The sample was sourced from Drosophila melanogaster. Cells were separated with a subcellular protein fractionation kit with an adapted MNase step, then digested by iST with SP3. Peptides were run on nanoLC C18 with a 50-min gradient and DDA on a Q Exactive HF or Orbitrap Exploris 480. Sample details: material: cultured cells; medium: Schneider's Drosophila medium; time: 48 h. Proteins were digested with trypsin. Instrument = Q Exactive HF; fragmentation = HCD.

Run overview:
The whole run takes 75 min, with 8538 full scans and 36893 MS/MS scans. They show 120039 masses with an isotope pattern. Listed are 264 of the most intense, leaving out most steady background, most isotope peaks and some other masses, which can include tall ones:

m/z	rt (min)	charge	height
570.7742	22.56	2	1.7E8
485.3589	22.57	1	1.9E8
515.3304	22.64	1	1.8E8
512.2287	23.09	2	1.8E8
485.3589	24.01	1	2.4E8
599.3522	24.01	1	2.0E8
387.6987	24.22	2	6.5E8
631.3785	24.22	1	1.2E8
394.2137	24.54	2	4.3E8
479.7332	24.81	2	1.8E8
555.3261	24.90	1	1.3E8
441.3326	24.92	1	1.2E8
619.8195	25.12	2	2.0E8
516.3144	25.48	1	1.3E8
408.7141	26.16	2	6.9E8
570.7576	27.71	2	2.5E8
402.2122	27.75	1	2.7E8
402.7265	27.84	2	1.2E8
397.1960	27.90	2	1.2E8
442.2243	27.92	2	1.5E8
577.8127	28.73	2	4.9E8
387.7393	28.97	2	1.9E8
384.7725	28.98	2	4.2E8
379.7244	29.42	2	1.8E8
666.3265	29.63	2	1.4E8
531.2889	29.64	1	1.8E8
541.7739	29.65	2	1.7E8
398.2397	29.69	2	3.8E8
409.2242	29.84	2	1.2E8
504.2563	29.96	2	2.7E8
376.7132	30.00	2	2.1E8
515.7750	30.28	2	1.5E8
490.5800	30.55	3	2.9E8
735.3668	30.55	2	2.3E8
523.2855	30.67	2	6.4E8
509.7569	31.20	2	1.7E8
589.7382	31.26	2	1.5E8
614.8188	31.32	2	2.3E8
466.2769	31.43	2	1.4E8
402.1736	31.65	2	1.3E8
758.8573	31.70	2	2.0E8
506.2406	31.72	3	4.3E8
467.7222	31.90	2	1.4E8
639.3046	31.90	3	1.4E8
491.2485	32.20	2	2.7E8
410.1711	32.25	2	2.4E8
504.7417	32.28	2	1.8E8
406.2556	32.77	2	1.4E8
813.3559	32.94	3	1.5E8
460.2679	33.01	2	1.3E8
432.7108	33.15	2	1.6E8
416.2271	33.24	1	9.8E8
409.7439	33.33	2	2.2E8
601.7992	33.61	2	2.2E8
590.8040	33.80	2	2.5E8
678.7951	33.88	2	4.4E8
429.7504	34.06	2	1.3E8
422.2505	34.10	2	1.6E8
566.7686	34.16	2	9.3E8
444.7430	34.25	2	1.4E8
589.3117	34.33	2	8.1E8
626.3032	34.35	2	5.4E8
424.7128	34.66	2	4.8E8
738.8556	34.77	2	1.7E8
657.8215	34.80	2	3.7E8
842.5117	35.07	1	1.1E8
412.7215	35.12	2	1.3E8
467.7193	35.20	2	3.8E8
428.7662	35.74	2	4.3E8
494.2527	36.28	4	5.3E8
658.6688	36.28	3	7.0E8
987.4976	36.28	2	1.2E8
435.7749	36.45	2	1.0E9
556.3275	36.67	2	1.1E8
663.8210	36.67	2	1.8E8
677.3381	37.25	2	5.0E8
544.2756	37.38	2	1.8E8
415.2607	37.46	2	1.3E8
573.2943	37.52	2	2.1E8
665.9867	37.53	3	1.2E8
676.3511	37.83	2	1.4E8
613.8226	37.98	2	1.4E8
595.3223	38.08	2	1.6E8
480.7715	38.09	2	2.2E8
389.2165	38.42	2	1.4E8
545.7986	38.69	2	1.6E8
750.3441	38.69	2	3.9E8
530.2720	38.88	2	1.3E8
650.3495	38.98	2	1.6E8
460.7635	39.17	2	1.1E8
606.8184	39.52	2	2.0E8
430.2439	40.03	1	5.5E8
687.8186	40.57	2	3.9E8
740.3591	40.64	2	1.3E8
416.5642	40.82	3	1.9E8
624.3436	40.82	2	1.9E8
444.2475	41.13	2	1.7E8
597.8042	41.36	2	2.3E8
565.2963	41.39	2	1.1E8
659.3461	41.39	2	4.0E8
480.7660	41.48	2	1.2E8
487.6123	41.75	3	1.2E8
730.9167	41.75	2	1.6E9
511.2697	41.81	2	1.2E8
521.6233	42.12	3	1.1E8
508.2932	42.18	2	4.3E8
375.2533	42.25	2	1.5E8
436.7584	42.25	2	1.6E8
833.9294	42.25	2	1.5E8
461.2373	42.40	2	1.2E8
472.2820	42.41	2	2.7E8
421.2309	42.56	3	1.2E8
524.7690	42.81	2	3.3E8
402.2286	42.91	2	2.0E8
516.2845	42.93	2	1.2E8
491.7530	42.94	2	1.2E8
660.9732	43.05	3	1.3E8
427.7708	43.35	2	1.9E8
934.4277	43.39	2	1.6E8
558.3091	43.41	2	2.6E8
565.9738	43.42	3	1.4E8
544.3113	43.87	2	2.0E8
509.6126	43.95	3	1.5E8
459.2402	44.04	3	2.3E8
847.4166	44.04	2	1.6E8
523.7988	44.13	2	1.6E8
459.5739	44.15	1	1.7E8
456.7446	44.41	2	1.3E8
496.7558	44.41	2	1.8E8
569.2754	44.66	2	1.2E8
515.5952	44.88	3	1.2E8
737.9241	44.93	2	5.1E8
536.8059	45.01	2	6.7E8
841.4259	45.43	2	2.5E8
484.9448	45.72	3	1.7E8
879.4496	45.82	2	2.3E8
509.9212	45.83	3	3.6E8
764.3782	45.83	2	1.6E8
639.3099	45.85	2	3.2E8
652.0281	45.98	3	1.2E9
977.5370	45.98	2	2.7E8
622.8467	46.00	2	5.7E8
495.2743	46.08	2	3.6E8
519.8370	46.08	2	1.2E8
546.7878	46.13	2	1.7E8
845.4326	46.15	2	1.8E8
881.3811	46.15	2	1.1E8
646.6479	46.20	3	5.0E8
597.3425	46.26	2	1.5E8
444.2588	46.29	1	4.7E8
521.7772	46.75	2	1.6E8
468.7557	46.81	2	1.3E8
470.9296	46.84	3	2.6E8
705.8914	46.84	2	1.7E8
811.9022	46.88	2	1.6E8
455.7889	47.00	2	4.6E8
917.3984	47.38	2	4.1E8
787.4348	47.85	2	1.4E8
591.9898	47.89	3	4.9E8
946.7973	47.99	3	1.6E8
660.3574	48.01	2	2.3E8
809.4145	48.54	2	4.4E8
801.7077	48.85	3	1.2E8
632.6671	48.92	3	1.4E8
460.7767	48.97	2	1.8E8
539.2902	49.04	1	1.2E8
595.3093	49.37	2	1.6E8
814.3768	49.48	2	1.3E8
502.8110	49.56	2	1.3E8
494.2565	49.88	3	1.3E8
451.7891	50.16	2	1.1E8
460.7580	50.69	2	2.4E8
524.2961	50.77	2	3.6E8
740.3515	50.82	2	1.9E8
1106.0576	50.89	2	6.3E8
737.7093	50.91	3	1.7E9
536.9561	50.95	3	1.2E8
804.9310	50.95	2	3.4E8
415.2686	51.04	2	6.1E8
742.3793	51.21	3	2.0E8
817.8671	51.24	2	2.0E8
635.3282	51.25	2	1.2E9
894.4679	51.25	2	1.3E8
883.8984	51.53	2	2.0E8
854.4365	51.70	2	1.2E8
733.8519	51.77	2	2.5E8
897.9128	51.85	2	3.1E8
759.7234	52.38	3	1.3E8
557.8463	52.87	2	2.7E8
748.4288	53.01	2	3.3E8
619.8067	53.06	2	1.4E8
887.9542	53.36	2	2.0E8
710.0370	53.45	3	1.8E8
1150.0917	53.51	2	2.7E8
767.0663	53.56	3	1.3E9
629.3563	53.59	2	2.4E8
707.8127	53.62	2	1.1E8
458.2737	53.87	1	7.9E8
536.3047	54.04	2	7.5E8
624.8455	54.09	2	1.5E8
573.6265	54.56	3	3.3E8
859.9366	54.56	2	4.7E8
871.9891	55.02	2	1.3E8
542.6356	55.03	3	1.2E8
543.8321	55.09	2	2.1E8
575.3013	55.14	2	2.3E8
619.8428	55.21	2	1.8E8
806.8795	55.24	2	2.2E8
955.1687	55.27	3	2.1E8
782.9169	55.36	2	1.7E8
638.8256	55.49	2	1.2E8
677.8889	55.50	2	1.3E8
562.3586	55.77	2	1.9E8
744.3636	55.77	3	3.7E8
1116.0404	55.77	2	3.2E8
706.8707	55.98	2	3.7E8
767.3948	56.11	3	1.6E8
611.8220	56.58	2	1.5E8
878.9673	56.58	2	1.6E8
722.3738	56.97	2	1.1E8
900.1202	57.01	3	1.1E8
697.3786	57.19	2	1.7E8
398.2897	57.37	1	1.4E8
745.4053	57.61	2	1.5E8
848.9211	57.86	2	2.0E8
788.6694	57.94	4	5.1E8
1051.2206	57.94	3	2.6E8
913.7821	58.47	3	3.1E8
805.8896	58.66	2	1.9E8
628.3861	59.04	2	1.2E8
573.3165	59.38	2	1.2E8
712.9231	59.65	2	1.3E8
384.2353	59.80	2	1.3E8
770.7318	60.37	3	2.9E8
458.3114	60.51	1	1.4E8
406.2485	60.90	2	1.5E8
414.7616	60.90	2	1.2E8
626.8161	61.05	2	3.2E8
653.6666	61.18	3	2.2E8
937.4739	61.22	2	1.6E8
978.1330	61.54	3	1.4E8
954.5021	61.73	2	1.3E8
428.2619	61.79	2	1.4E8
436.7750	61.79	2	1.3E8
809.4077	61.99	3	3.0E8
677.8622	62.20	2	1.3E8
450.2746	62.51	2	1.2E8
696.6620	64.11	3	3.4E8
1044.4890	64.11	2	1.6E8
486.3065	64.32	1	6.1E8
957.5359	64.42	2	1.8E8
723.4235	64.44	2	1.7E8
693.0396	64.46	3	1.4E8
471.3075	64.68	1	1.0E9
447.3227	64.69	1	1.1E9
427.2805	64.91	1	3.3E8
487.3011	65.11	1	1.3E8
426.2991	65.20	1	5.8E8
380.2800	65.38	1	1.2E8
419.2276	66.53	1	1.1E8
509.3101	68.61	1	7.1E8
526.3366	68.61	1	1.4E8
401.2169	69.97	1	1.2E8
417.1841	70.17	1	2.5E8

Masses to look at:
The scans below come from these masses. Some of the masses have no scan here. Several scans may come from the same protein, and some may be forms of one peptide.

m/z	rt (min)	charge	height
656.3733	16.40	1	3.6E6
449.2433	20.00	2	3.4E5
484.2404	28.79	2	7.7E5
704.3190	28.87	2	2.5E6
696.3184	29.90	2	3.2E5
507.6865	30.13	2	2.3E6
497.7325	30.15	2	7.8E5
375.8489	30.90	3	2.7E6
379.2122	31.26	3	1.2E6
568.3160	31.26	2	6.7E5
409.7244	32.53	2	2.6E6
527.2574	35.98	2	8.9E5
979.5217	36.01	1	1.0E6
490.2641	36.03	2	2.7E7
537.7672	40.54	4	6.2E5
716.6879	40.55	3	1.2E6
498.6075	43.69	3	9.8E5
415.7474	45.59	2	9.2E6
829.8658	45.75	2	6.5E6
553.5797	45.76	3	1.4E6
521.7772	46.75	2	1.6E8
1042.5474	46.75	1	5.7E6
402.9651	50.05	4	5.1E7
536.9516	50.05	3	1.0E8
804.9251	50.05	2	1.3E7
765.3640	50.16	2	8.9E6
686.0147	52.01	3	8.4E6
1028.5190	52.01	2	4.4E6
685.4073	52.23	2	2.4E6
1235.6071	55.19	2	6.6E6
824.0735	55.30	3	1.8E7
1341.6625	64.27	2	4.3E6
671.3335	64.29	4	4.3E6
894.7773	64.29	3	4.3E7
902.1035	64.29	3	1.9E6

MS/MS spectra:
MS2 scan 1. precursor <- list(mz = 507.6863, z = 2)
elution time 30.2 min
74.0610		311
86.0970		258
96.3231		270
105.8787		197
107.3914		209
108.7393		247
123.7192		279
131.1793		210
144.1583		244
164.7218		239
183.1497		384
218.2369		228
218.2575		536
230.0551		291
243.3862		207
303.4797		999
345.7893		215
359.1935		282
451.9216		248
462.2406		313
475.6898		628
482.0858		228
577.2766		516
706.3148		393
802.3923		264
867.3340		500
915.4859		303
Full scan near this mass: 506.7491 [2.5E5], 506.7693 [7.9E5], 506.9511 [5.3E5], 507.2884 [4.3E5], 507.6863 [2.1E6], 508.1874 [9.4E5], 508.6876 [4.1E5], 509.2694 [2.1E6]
Marked peaks: 74.0610 = imm T; 462.2406 = y3; 475.6898 = precursor-CH4SO^2; 577.2766 = y4; 706.3148 = y5; 867.3340 = y6
Sequence: M[+15.9949]C[+58.0055]EDTWR
Confidence in the match: very likely, 90%

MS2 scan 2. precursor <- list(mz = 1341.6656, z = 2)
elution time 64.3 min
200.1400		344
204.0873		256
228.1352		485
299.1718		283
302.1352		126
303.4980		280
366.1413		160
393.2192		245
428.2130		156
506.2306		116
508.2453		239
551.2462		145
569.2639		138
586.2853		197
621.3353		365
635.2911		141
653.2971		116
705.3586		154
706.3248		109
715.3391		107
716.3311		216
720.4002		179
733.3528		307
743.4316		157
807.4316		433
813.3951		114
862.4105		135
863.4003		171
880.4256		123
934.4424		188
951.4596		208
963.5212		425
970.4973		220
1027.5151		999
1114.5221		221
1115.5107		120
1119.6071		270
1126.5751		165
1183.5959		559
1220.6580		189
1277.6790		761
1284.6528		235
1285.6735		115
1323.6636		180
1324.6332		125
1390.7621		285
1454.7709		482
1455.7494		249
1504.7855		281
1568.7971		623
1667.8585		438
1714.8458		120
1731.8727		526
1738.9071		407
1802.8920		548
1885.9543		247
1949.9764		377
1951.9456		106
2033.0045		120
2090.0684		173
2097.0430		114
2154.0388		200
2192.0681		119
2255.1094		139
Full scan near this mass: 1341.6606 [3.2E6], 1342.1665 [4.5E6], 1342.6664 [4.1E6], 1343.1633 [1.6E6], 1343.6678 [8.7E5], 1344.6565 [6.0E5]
Marked peaks: 200.1400 = a2; 228.1352 = b2; 299.1718 = b3; 302.1352 = int. AET; 393.2192 = y3; 428.2130 = b4; 508.2453 = y4; 569.2639 = b6-NH3; 586.2853 = b6; 621.3353 = y5; 705.3586 = a7; 715.3391 = b7-H2O; 716.3311 = b7-NH3; 720.4002 = y6; 733.3528 = b7; 743.4316 = y7-CH4SO; 807.4316 = y7; 862.4105 = b8-H2O; 863.4003 = b8-NH3; 880.4256 = b8; 934.4424 = b9-NH3; 951.4596 = b9; 963.5212 = y9-CH4SO; 970.4973 = y8; 1027.5151 = y9; 1114.5221 = b10; 1119.6071 = y11-CH4SO; 1126.5751 = y10; 1183.5959 = y11; 1220.6580 = y12-CH4SO; 1277.6790 = y13-CH4SO; 1284.6528 = y12; 1323.6636 = y13-H2O; 1324.6332 = b12-NH3; 1390.7621 = y14-CH4SO; 1454.7709 = y14; 1568.7971 = y15; 1667.8585 = y16-CH4SO; 1714.8458 = y16-NH3; 1731.8727 = y16; 1738.9071 = y17-CH4SO; 1802.8920 = y17; 1949.9764 = y18; 2090.0684 = y20-CH4SO; 2097.0430 = y19; 2154.0388 = y20; 2255.1094 = y21
Sequence: NIAETGFFAYNLGTGVGYSVLDM(ox)VK
Confidence in the match: near certain, 99%

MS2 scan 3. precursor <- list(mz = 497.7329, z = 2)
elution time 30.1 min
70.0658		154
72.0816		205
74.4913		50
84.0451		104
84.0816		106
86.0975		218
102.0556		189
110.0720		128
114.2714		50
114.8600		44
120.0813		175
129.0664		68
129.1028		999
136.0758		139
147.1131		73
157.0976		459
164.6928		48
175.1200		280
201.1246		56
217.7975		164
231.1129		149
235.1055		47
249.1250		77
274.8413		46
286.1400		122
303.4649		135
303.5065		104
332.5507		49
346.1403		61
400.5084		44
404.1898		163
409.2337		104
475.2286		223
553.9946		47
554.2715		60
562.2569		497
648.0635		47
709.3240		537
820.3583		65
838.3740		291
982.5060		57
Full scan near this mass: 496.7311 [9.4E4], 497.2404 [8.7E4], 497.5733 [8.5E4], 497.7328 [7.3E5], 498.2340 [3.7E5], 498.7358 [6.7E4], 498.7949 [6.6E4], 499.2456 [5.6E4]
Marked peaks: 72.0816 = imm V; 84.0451 = imm E-H2O; 102.0556 = imm E; 120.0813 = imm F; 129.1028 = a2; 157.0976 = b2; 175.1200 = y1; 286.1400 = b3; 404.1898 = y3; 475.2286 = y4; 562.2569 = y5; 709.3240 = y6; 820.3583 = b8; 838.3740 = y7
Sequence: GVEFSANDR
Confidence in the match: near certain, 99%

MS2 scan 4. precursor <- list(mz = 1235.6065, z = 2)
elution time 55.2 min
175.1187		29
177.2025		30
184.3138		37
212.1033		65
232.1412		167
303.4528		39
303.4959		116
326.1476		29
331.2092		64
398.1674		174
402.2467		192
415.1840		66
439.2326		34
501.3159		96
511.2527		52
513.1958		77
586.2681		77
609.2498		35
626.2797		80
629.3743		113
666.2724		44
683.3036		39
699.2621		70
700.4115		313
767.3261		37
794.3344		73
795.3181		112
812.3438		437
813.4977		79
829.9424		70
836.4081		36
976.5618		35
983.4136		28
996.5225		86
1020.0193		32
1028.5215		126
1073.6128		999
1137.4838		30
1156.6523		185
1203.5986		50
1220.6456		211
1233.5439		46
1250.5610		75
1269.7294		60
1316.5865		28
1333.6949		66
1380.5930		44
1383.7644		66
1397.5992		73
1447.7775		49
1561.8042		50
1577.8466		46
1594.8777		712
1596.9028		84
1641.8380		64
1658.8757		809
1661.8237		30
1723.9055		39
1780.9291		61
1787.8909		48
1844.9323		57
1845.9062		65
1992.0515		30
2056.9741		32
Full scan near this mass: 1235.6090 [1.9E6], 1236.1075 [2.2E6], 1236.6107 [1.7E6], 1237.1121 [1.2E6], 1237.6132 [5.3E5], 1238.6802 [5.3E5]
Marked peaks: 175.1187 = y1; 212.1033 = int. PN; 232.1412 = y2; 326.1476 = int. PNN; 331.2092 = y3; 398.1674 = int. PNGE; 402.2467 = y4; 415.1840 = b4; 439.2326 = int. PNNL; 501.3159 = y5; 586.2681 = int. PNNLM(ox); 609.2498 = b6-NH3; 626.2797 = b6; 629.3743 = y6; 666.2724 = b7-NH3; 683.3036 = b7; 700.4115 = y7; 794.3344 = b8-H2O; 795.3181 = b8-NH3; 812.3438 = b8; 813.4977 = y8; 829.9424 = y15^2; 976.5618 = y9; 996.5225 = y19-CH4SO^2; 1028.5215 = y19^2; 1073.6128 = y10; 1137.4838 = b11; 1156.6523 = y11-CH4SO; 1220.6456 = y11; 1233.5439 = b12-NH3; 1250.5610 = b12; 1269.7294 = y12-CH4SO; 1397.5992 = b13; 1447.7775 = y13; 1561.8042 = y14; 1594.8777 = y15-CH4SO; 1641.8380 = y15-NH3; 1658.8757 = y15; 1723.9055 = y16-CH4SO; 1780.9291 = y17-CH4SO; 1844.9323 = y17
Sequence: IGEDPNGEPNNLM(ox)PYIAQVAVGR
Confidence in the match: near certain, 99%

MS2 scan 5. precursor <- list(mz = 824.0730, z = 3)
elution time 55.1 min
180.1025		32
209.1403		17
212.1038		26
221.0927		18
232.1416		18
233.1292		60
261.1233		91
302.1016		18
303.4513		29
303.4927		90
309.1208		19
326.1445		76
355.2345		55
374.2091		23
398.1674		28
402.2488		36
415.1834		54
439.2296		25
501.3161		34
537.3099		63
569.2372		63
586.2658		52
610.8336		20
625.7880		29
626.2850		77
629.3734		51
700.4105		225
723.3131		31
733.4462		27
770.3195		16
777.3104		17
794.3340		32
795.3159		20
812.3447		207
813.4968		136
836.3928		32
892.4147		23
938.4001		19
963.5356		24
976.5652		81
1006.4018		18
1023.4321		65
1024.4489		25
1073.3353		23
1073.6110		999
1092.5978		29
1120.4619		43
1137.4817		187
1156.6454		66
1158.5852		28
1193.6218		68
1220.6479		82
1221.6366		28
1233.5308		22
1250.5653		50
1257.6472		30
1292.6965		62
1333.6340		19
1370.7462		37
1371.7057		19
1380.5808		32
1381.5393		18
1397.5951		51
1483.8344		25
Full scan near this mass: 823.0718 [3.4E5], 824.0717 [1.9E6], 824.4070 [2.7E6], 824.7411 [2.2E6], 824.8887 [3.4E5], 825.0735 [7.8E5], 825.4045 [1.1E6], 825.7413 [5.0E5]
Same neutral mass as scan 4, in a different charge state and at about the same time. Recurring here: that scan's y4, y5, y6, y7, y8, y9, y10 and y11.
Marked peaks: 212.1038 = int. PN; 232.1416 = y2; 233.1292 = int. PY-CO; 261.1233 = int. PY; 302.1016 = int. GED; 326.1445 = int. PNN; 374.2091 = int. PYI; 398.1674 = int. PNGE; 402.2488 = y4; 415.1834 = b4; 439.2296 = int. PNNL; 501.3161 = y5; 537.3099 = y10^2; 586.2658 = int. PNNLM(ox); 610.8336 = y11^2; 626.2850 = b6; 629.3734 = y6; 700.4105 = y7; 794.3340 = b8-H2O; 795.3159 = b8-NH3; 812.3447 = b8; 813.4968 = y8; 976.5652 = y9; 1023.4321 = b10; 1073.6110 = y10; 1120.4619 = b11-NH3; 1137.4817 = b11; 1156.6454 = y11-CH4SO; 1220.6479 = y11; 1233.5308 = b12-NH3; 1250.5653 = b12; 1380.5808 = b13-NH3; 1397.5951 = b13
Sequence: IGEDPNGEPNNLM(ox)PYIAQVAVGR
Confidence in the match: near certain, 99%

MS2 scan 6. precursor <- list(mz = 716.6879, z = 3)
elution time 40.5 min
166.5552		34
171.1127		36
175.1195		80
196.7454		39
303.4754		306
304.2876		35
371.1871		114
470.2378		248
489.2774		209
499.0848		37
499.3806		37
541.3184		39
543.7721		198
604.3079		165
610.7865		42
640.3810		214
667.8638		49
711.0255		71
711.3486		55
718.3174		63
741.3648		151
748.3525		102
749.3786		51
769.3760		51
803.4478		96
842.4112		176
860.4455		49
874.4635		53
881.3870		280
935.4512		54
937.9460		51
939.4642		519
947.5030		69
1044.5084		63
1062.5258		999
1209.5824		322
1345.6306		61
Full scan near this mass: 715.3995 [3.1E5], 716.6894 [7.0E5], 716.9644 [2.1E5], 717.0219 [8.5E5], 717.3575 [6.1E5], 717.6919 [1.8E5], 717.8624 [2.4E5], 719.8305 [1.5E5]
Marked peaks: 175.1195 = y1; 371.1871 = y7^2; 470.2378 = y9^2; 489.2774 = y5; 541.3184 = b5; 543.7721 = y10^2; 604.3079 = y6; 640.3810 = b6; 711.0255 = precursor-NH3^3; 741.3648 = y7; 803.4478 = b7; 842.4112 = y8; 860.4455 = b8; 937.9460 = b18^2; 939.4642 = y9; 947.5030 = b9; 1044.5084 = b10-H2O; 1062.5258 = b10; 1209.5824 = b11; 1345.6306 = y13
Sequence: RPSLSVYGSDFPTHDGTGVR
Confidence in the match: near certain, 99%

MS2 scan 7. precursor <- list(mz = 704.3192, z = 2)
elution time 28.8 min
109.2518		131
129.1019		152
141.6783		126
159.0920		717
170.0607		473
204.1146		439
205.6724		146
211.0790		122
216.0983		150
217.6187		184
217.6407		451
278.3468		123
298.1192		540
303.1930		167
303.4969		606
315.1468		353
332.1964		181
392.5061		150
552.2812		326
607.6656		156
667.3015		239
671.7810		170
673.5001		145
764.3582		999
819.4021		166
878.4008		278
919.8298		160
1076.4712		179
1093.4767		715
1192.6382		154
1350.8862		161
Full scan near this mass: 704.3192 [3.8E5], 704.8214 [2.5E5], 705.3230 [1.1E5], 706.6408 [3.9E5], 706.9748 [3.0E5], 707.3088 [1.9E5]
Marked peaks: 129.1019 = y1-H2O; 159.0920 = imm W; 216.0983 = int. QS; 298.1192 = b2-NH3; 315.1468 = b2; 332.1964 = y3; 552.2812 = y5; 667.3015 = y6; 764.3582 = y7; 878.4008 = y8; 1076.4712 = y10-NH3; 1093.4767 = y10
Sequence: WQSQNPN(deam)GYANK
Confidence in the match: near certain, 98%

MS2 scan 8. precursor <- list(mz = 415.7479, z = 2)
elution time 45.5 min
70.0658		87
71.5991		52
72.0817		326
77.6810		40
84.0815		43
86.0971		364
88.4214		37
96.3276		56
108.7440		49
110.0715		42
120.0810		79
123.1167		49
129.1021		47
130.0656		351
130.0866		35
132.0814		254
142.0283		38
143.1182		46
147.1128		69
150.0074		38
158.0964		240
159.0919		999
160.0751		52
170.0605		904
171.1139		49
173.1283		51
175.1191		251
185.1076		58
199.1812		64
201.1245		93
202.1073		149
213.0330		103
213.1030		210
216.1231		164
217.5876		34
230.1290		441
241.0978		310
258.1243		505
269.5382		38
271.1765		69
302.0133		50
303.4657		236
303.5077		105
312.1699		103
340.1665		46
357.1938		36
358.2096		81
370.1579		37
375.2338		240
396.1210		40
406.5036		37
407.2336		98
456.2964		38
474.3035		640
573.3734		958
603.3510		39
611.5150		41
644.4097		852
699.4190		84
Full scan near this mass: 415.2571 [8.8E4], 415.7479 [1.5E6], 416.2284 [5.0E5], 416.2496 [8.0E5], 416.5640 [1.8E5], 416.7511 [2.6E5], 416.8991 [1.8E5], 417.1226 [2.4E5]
Marked peaks: 72.0817 = imm V; 86.0971 = imm L/I; 143.1182 = int. AV-CO; 159.0919 = imm W; 171.1139 = int. AV; 173.1283 = int. SL-CO; 175.1191 = y1; 201.1245 = int. SL; 230.1290 = a2; 258.1243 = b2; 271.1765 = y2-NH3; 357.1938 = b3; 358.2096 = y3-NH3; 375.2338 = y3; 407.2336 = precursor-NH3^2; 456.2964 = y4-H2O; 474.3035 = y4; 573.3734 = y5; 644.4097 = y6
Sequence: WAVVSLR
Confidence in the match: near certain, 99%

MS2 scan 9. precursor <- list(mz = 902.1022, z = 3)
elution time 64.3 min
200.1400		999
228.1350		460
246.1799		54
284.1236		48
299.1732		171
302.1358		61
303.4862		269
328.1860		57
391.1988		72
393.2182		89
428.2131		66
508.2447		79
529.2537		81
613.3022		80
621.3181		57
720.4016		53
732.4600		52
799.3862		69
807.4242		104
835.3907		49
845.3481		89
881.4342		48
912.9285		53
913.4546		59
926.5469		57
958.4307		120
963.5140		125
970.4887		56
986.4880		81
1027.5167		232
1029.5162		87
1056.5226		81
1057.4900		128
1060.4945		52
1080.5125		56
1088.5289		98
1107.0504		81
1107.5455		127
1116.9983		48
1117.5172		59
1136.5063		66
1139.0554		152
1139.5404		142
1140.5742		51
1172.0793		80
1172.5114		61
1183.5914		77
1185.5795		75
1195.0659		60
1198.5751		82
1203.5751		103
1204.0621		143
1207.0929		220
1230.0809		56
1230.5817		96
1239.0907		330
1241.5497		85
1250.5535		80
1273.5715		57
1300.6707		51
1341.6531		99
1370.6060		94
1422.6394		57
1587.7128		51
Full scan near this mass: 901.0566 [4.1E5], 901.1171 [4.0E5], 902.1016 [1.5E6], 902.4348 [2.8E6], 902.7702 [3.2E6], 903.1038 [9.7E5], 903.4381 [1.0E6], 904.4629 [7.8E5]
Marked peaks: none made
Sequence: no confident match

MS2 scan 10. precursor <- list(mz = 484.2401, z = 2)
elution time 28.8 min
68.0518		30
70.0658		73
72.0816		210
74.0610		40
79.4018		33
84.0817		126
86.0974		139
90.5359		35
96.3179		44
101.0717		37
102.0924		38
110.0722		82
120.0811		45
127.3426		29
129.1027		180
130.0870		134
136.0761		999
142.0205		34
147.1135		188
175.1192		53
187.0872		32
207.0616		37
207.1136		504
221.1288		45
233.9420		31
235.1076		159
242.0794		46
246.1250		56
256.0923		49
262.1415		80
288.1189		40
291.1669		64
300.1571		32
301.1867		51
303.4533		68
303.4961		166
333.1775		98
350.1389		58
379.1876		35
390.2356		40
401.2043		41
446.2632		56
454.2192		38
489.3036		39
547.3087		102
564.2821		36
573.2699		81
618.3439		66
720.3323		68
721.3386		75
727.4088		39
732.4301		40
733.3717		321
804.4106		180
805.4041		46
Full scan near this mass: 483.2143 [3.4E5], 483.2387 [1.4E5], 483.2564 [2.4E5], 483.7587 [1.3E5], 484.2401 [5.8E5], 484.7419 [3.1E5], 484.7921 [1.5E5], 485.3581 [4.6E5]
Marked peaks: 74.0610 = imm T; 84.0817 = imm K-NH3; 86.0974 = imm L/I; 129.1027 = y1-H2O; 130.0870 = y1-NH3; 136.0761 = imm Y; 147.1135 = y1; 207.1136 = a2; 235.1076 = b2; 262.1415 = y2; 288.1189 = int. DAT; 300.1571 = int. LAD; 333.1775 = y3; 350.1389 = b3; 401.2043 = int. DATL; 446.2632 = y4; 547.3087 = y5; 618.3439 = y6; 733.3717 = y7; 804.4106 = y8
Sequence: YADATLADK
Confidence in the match: near certain, 99%

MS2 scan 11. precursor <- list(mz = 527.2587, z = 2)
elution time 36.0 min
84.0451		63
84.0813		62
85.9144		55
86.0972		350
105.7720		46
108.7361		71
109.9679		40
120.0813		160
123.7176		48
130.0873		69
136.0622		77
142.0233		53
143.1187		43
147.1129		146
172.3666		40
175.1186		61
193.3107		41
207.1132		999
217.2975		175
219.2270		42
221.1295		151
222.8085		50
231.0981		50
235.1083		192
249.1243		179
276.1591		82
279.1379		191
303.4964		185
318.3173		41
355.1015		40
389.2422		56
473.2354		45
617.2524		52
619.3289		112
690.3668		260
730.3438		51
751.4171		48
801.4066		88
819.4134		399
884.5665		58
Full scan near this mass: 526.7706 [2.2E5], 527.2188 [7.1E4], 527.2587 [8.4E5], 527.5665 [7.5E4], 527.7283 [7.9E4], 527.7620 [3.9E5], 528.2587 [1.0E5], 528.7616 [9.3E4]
Marked peaks: 84.0451 = imm E-H2O; 84.0813 = imm K-NH3; 86.0972 = imm L/I; 120.0813 = imm F; 130.0873 = y1-NH3; 147.1129 = y1; 207.1132 = a2; 231.0981 = int. TE; 235.1083 = b2; 276.1591 = y2; 389.2422 = y3; 619.3289 = y5; 690.3668 = y6; 801.4066 = y7-H2O; 819.4134 = y7
Sequence: SFEATELEK
Confidence in the match: near certain, 99%

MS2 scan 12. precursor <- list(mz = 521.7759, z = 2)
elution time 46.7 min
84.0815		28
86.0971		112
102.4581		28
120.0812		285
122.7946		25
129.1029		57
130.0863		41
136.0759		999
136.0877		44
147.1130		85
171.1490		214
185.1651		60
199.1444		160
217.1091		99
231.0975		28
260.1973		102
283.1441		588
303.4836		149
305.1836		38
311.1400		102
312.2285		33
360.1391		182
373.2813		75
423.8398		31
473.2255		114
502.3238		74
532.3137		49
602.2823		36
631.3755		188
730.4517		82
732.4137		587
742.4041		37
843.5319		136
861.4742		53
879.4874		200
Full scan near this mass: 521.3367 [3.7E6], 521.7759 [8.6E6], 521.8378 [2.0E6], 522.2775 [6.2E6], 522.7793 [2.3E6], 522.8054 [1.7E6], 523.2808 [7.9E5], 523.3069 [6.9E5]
Marked peaks: 84.0815 = imm K-NH3; 86.0971 = imm L/I; 120.0812 = imm F; 129.1029 = y1-H2O; 130.0863 = y1-NH3; 136.0759 = imm Y; 147.1130 = y1; 231.0975 = int. TE; 260.1973 = y2; 283.1441 = a2; 311.1400 = b2; 360.1391 = int. TEE; 373.2813 = y3; 473.2255 = int. TEEI; 502.3238 = y4; 732.4137 = y6; 861.4742 = y7-H2O; 879.4874 = y7
Sequence: YFTEEILK
Confidence in the match: near certain, 99%
Apparently also in the isolation window: VVLVVNIASK, charge 2, m/z 521.34; its peaks: 199.1444 = b2; 305.1836 = y3; 312.2285 = b3; 532.3137 = y5; 631.3755 = y6; 730.4517 = y7; 843.5319 = y8

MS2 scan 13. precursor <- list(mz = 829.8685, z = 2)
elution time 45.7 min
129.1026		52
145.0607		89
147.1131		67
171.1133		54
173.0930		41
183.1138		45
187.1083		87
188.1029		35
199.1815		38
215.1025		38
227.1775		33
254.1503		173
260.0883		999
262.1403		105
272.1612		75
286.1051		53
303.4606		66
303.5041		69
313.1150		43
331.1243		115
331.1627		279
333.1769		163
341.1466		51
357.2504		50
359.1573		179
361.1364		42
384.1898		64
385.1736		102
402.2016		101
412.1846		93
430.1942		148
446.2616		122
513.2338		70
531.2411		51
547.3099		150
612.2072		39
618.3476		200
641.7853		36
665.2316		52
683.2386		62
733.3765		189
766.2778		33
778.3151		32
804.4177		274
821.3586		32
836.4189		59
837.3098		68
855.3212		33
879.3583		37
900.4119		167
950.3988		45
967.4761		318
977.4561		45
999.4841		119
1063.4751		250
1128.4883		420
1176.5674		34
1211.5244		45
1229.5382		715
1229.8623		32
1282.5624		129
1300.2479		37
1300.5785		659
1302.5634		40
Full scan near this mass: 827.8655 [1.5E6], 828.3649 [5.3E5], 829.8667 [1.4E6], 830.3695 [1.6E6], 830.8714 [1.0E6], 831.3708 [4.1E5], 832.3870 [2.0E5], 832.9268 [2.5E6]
Compared with scan 10, this peptide measures about 691.26 Da heavier. Shared peaks include that scan's y1, y2, y3, y4, y5, y6, y7 and y8.
Marked peaks: 129.1026 = y1-H2O; 145.0607 = b2; 147.1131 = y1; 171.1133 = int. VA; 173.0930 = int. AT; 187.1083 = int. DV-CO; 215.1025 = int. DV; 254.1503 = int. VAT-H2O; 260.0883 = b3; 262.1403 = y2; 272.1612 = int. VAT; 331.1627 = a4; 333.1769 = y3; 341.1466 = b4-H2O; 359.1573 = b4; 402.2016 = a5; 412.1846 = b5-H2O; 430.1942 = b5; 446.2616 = y4; 513.2338 = b6-H2O; 531.2411 = b6; 547.3099 = y5; 618.3476 = y6; 641.7853 = y12-H2O^2; 733.3765 = y7; 804.4177 = y8; 821.3586 = precursor-NH3^2; 837.3098 = b8-H2O; 855.3212 = b8; 967.4761 = y9; 1128.4883 = y10; 1211.5244 = y11-H2O; 1229.5382 = y11; 1282.5624 = y12-H2O; 1300.5785 = y12
Sequence: SGDVATC[+58.0055]YADATLADK
Confidence in the match: very likely, 90%

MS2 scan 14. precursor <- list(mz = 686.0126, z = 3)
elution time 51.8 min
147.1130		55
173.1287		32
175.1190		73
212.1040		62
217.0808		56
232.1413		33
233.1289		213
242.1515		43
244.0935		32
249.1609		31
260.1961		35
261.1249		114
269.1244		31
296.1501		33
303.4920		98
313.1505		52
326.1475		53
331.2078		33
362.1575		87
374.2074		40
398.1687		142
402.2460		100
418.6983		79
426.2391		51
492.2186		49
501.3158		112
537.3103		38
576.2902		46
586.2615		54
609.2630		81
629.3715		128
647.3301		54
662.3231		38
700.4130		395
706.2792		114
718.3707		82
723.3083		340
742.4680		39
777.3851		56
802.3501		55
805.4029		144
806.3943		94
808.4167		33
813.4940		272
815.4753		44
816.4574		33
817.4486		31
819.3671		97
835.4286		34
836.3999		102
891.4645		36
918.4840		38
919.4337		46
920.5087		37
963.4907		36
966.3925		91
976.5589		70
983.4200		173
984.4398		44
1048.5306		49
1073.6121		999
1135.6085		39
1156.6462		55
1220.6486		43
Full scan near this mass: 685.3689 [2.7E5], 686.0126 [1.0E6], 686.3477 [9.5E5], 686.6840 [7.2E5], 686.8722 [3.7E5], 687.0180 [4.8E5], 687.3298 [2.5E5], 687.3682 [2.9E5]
Against scan 5, this peptide measures about 414.18 Da lighter. Shared peaks include that scan's y5, y6, y7, y8, y9, y10, y10^2 and y11. Shifted by that mass: scan 5's b6 to 212.1040 (b2 here), b8 to 398.1687 (b4 here), b10 to 609.2630 (b6 here), b11 to 723.3083 (b7 here), b12 to 836.3999 (b8 here).
Marked peaks: 175.1190 = y1; 212.1040 = b2; 232.1413 = y2; 261.1249 = int. LM(ox); 269.1244 = b3; 326.1475 = int. PNN; 331.2078 = y3; 374.2074 = int. PYI; 398.1687 = b4; 402.2460 = y4; 501.3158 = y5; 537.3103 = y10^2; 609.2630 = b6; 629.3715 = y6; 700.4130 = y7; 706.2792 = b7-NH3; 723.3083 = b7; 813.4940 = y8; 819.3671 = b8-NH3; 836.3999 = b8; 919.4337 = b9-CH4SO; 966.3925 = b9-NH3; 976.5589 = y9; 983.4200 = b9; 1073.6121 = y10; 1156.6462 = y11-CH4SO; 1220.6486 = y11
Sequence: PNGEPNNLM(ox)PYIAQVAVGR
Confidence in the match: near certain, 99%

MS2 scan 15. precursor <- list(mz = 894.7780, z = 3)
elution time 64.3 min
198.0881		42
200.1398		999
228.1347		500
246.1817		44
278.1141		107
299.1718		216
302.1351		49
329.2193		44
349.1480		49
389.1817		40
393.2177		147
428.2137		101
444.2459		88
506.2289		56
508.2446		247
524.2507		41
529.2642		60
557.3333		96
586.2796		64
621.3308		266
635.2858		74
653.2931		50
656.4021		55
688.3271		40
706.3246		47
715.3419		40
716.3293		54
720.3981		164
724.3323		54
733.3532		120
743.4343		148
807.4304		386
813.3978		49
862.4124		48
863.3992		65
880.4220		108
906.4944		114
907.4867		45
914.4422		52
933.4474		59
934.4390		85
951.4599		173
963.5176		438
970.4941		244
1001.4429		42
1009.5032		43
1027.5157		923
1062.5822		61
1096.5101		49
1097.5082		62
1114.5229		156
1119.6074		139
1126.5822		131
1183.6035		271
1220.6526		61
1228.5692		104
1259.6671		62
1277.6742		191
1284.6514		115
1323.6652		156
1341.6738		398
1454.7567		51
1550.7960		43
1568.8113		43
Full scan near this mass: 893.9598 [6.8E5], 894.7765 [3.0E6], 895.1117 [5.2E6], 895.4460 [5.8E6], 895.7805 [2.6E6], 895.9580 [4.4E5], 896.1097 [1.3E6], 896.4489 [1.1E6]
Same neutral mass as scan 2, in a different charge state and at about the same time. Recurring here: that scan's y7, y8, y9, y10, y11, y12, y14 and y15.
Marked peaks: 200.1398 = a2; 228.1347 = b2; 246.1817 = y2; 278.1141 = int. YN; 299.1718 = b3; 302.1351 = int. AET; 329.2193 = y3-CH4SO; 393.2177 = y3; 428.2137 = b4; 444.2459 = y4-CH4SO; 508.2446 = y4; 529.2642 = b5; 557.3333 = y5-CH4SO; 586.2796 = b6; 621.3308 = y5; 656.4021 = y6-CH4SO; 715.3419 = b7-H2O; 716.3293 = b7-NH3; 720.3981 = y6; 733.3532 = b7; 743.4343 = y7-CH4SO; 807.4304 = y7; 862.4124 = b8-H2O; 863.3992 = b8-NH3; 880.4220 = b8; 906.4944 = y8-CH4SO; 933.4474 = b9-H2O; 934.4390 = b9-NH3; 951.4599 = b9; 963.5176 = y9-CH4SO; 970.4941 = y8; 1009.5032 = y9-H2O; 1027.5157 = y9; 1062.5822 = y10-CH4SO; 1096.5101 = b10-H2O; 1097.5082 = b10-H2O iso1; 1114.5229 = b10; 1119.6074 = y11-CH4SO; 1126.5822 = y10; 1183.6035 = y11; 1220.6526 = y12-CH4SO; 1228.5692 = b11; 1277.6742 = y13-CH4SO; 1284.6514 = y12; 1323.6652 = y13-H2O; 1454.7567 = y14; 1550.7960 = y15-H2O; 1568.8113 = y15
Sequence: NIAETGFFAYNLGTGVGYSVLDM(ox)VK
Confidence in the match: near certain, 99%

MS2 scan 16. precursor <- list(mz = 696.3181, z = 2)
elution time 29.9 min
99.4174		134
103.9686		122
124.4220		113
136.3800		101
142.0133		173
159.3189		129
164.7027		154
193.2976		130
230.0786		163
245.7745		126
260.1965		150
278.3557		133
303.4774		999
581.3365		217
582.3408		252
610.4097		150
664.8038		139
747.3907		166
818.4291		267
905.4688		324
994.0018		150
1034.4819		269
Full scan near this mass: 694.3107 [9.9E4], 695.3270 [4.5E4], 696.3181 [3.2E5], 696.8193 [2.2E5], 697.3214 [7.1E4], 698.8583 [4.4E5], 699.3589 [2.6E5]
Marked peaks: 230.0786 = b2; 260.1965 = y2; 747.3907 = y7; 818.4291 = y8; 905.4688 = y9; 1034.4819 = y10
Sequence: NDQESAEASAELK
Confidence in the match: near certain, 99%

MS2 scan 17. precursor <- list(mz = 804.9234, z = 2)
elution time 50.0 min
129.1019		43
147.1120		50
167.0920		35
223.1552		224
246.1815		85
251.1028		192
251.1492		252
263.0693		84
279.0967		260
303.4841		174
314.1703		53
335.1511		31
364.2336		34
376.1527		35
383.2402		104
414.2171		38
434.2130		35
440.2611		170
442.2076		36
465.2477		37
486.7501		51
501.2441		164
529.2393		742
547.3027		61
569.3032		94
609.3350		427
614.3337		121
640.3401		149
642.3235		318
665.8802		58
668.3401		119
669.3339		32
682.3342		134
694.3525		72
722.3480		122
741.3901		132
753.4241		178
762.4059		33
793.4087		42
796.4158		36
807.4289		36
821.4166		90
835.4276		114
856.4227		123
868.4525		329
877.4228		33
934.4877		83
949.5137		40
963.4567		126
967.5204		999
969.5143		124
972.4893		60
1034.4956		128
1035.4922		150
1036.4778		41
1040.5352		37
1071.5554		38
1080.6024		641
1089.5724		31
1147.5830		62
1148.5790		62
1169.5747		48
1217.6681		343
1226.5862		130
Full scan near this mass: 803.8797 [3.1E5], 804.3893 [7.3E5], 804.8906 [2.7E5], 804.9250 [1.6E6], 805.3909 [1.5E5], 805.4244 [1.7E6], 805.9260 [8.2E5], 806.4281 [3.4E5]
Marked peaks: 129.1019 = y1-H2O; 147.1120 = y1; 223.1552 = int. IH-CO; 246.1815 = y2; 251.1028 = a2; 251.1492 = int. IH; 279.0967 = b2; 314.1703 = int. LAE; 364.2336 = int. IHI; 383.2402 = y3; 440.2611 = y4; 465.2477 = int. HIVD; 501.2441 = a4; 529.2393 = b4; 569.3032 = y5; 609.3350 = y11^2; 640.3401 = y6; 642.3235 = b5; 665.8802 = y12^2; 682.3342 = b12^2; 741.3901 = b6; 753.4241 = y7; 796.4158 = precursor-NH3^2; 856.4227 = b7; 868.4525 = y8; 949.5137 = y9-H2O; 967.5204 = y9; 1040.5352 = b9; 1080.6024 = y10; 1169.5747 = b10; 1217.6681 = y11
Sequence: DYIHIVDLAEGHVK
Confidence in the match: near certain, 99%

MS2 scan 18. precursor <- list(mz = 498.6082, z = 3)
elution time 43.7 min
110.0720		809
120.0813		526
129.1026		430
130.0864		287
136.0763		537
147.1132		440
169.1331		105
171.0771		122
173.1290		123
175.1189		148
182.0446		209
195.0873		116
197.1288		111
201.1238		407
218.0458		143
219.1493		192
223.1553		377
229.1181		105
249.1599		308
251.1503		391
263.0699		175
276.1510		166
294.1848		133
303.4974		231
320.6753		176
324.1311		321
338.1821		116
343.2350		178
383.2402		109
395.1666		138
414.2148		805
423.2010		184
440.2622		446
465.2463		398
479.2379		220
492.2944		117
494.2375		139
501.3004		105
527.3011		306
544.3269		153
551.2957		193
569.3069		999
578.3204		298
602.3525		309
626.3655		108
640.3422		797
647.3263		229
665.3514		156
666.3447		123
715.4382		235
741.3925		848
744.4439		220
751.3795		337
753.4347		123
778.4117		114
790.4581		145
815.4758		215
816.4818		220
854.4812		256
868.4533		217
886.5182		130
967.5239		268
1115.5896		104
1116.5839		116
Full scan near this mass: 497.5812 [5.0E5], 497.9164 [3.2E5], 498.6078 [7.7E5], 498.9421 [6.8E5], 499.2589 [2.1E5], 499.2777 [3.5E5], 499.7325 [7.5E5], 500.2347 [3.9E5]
Relative to scan 17, the neutral mass is about 115.03 Da lighter. Recurring here: scan 17's y1, y3, y4, y5, y6, y7, y8 and y9. Moved by the same mass: that scan's b4 to 414.2148 (b3 here), b5 to 527.3011 (b4 here), b6 to 626.3655 (b5 here), b7 to 741.3925 (b6 here).
Marked peaks: 110.0720 = imm H; 129.1026 = y1-H2O; 130.0864 = y1-NH3; 136.0763 = imm Y; 147.1132 = y1; 195.0873 = int. GH; 201.1238 = int. DL-CO; 223.1553 = int. IH-CO; 229.1181 = int. DL; 249.1599 = a2; 251.1503 = int. IH; 276.1510 = y5-H2O^2; 320.6753 = y6^2; 324.1311 = int. EGH; 383.2402 = y3; 395.1666 = int. AEGH; 414.2148 = b3; 423.2010 = int. EGHV; 440.2622 = y4; 465.2463 = int. HIVD; 527.3011 = b4; 551.2957 = y5-H2O; 569.3069 = y5; 626.3655 = b5; 640.3422 = y6; 665.3514 = b12-H2O^2; 741.3925 = b6; 753.4347 = y7; 854.4812 = b7; 868.4533 = y8; 967.5239 = y9
Sequence: YIHIVDLAEGHVK
Confidence in the match: near certain, 99%

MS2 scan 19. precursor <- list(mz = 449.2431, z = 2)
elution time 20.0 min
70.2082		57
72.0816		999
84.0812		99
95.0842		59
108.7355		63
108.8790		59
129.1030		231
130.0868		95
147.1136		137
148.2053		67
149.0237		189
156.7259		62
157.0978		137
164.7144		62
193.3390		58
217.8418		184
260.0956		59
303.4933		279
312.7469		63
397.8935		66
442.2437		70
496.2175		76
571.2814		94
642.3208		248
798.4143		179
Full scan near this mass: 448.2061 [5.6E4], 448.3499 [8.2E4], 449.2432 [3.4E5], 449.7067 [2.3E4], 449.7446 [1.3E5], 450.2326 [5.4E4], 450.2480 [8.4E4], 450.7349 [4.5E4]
Marked peaks: 72.0816 = imm V; 84.0812 = imm K-NH3; 129.1030 = a2; 130.0868 = y1-NH3; 147.1136 = y1; 157.0978 = b2; 442.2437 = y4; 571.2814 = y5; 642.3208 = y6; 798.4143 = y8
Sequence: VGVAEHSAK
Confidence in the match: near certain, 99%

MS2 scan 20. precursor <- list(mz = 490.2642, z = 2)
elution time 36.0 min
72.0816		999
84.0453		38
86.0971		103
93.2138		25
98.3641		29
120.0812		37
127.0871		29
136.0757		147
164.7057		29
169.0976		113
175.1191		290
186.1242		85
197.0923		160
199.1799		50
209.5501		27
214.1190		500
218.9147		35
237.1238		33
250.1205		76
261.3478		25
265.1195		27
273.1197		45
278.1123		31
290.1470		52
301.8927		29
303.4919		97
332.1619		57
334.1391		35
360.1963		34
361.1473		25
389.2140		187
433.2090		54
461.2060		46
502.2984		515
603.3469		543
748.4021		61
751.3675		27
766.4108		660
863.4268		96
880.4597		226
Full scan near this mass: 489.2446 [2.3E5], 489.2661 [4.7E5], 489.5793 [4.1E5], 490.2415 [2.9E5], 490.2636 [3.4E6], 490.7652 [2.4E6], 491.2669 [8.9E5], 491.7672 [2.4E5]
Marked peaks: 72.0816 = imm V; 86.0971 = imm L/I; 136.0757 = imm Y; 175.1191 = y1; 186.1242 = a2; 197.0923 = b2-NH3; 214.1190 = b2; 237.1238 = int. YT-CO; 250.1205 = int. NY-CO; 265.1195 = int. YT; 273.1197 = y2-NH3; 278.1123 = int. NY; 290.1470 = y2; 389.2140 = y3; 461.2060 = b4-NH3; 502.2984 = y4; 603.3469 = y5; 748.4021 = y6-H2O; 766.4108 = y6; 863.4268 = y7-NH3; 880.4597 = y7
Sequence: VNYTLVDR
Confidence in the match: near certain, 99%

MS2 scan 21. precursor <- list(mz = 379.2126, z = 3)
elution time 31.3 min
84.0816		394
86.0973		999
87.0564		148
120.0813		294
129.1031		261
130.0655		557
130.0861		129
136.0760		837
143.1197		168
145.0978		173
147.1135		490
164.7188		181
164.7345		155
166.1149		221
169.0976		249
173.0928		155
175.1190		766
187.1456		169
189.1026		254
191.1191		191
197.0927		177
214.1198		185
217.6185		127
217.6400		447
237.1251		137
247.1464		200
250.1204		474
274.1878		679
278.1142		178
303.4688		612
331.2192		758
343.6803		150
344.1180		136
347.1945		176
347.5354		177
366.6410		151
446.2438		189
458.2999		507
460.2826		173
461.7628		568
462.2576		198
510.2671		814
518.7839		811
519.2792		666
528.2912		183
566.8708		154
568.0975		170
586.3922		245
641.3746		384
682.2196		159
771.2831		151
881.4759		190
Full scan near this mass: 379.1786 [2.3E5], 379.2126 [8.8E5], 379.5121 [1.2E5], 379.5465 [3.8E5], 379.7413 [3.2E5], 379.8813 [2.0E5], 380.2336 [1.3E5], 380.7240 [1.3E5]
Against scan 20, the neutral mass is about 156.10 Da heavier. Shared peaks include scan 20's b2 and y1. Shifted by that mass: that scan's y2 to 446.2438 (y3 here).
Marked peaks: 86.0973 = imm L/I; 87.0564 = imm N; 136.0760 = imm Y; 166.1149 = y2^2; 175.1190 = y1; 197.0927 = b2-NH3; 214.1198 = b2; 250.1204 = int. NY-CO; 278.1142 = int. NY; 331.2192 = y2; 446.2438 = y3; 461.7628 = y7^2; 510.2671 = y8-NH3^2; 518.7839 = y8^2; 528.2912 = y4-NH3; 641.3746 = y5-NH3
Sequence: VNYTLVDRR
Confidence in the match: near certain, 99%

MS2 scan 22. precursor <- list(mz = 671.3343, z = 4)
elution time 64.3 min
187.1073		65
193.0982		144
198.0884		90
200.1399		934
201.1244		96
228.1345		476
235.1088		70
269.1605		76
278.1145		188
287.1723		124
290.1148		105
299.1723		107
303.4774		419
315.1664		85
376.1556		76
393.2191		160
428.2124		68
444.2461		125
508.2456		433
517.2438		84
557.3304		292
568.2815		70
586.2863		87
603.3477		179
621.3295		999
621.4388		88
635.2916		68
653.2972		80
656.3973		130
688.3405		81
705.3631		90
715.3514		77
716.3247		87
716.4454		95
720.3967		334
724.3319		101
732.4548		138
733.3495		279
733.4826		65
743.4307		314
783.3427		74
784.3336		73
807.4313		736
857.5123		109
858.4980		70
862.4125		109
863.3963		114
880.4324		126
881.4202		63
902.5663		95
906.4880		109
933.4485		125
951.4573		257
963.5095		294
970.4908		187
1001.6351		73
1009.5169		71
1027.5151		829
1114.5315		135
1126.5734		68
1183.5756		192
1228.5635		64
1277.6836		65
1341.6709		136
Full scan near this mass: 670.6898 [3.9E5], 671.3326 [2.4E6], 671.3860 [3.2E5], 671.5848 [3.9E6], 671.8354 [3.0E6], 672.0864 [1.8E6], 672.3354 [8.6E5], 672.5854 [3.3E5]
Same neutral mass as scan 15, in a different charge state and at about the same time. Shared peaks include scan 15's y3, y4, y5, y6, y7, y8, y9 and y10.
Marked peaks: 187.1073 = int. SV; 200.1399 = a2; 228.1345 = b2; 235.1088 = int. AY; 278.1145 = int. YN; 299.1723 = b3; 315.1664 = int. GTGV; 376.1556 = int. LDM(ox); 393.2191 = y3; 428.2124 = b4; 444.2461 = y4-CH4SO; 508.2456 = y4; 557.3304 = y5-CH4SO; 568.2815 = b6-H2O; 586.2863 = b6; 621.3295 = y5; 656.3973 = y6-CH4SO; 705.3631 = a7; 715.3514 = b7-H2O; 716.3247 = b7-NH3; 720.3967 = y6; 733.3495 = b7; 743.4307 = y7-CH4SO; 807.4313 = y7; 862.4125 = b8-H2O; 863.3963 = b8-NH3; 880.4324 = b8; 933.4485 = b9-H2O; 951.4573 = b9; 970.4908 = y8; 1009.5169 = y9-H2O; 1027.5151 = y9; 1114.5315 = b10; 1126.5734 = y10; 1183.5756 = y22-H2O^2; 1228.5635 = b11; 1277.6836 = y13-CH4SO; 1341.6709 = b12
Sequence: NIAETGFFAYNLGTGVGYSVLDM(ox)VK
Confidence in the match: near certain, 99%

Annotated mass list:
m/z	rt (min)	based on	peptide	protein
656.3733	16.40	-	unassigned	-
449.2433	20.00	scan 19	VGVAEHSAK	Dscam1
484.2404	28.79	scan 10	YADATLADK	Gale
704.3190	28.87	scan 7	WQSQNPN(deam)GYANK	Gale
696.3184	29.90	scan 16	NDQESAEASAELK	Dscam1
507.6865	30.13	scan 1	M[+15.9949]C[+58.0055]EDTWR	Gale
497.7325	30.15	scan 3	GVEFSANDR	Dscam1
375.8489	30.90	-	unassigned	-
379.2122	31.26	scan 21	VNYTLVDRR	Gale
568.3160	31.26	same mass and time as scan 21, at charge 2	VNYTLVDRR	Gale
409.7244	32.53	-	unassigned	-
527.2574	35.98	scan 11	SFEATELEK	Dscam1
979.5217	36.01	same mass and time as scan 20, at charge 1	VNYTLVDR	Gale
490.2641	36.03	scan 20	VNYTLVDR	Gale
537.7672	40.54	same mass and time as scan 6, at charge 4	RPSLSVYGSDFPTHDGTGVR	Gale
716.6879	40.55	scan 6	RPSLSVYGSDFPTHDGTGVR	Gale
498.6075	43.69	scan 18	YIHIVDLAEGHVK	Gale
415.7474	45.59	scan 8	WAVVSLR	Gale
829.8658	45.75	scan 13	SGDVATC[+58.0055]YADATLADK	Gale
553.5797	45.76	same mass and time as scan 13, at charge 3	SGDVATC[+58.0055]YADATLADK	Gale
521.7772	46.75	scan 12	YFTEEILK	Gale
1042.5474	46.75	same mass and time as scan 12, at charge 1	YFTEEILK	Gale
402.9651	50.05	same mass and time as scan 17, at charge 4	DYIHIVDLAEGHVK	Gale
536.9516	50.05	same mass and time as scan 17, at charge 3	DYIHIVDLAEGHVK	Gale
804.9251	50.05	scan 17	DYIHIVDLAEGHVK	Gale
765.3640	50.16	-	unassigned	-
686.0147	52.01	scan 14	PNGEPNNLM(ox)PYIAQVAVGR	Gale
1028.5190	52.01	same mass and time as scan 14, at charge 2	PNGEPNNLM(ox)PYIAQVAVGR	Gale
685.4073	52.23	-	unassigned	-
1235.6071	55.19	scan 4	IGEDPNGEPNNLM(ox)PYIAQVAVGR	Gale
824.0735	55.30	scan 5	IGEDPNGEPNNLM(ox)PYIAQVAVGR	Gale
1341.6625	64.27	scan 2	NIAETGFFAYNLGTGVGYSVLDM(ox)VK	Gale
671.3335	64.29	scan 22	NIAETGFFAYNLGTGVGYSVLDM(ox)VK	Gale
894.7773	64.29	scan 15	NIAETGFFAYNLGTGVGYSVLDM(ox)VK	Gale
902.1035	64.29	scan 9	unassigned	-

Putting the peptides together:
- Scans 1, 2, 4, 5, 6, 7, 8, 10, 12, 13, 14, 15, 17, 18, 20, 21 and 22: 14 peptides of UDP-glucose 4-epimerase (Gale, Q9W0P5). These scans cover residues 163-170, 179-185, 198-254, 261-285, 295-319 and 332-350 of its 350 residues.
- Scans 3, 11, 16 and 19: 4 peptides of Cell adhesion molecule Dscam1 (Dscam1, Q0E9H9). These scans cover residues 409-421, 512-520, 1272-1280 and 1350-1358 of its 2016 residues.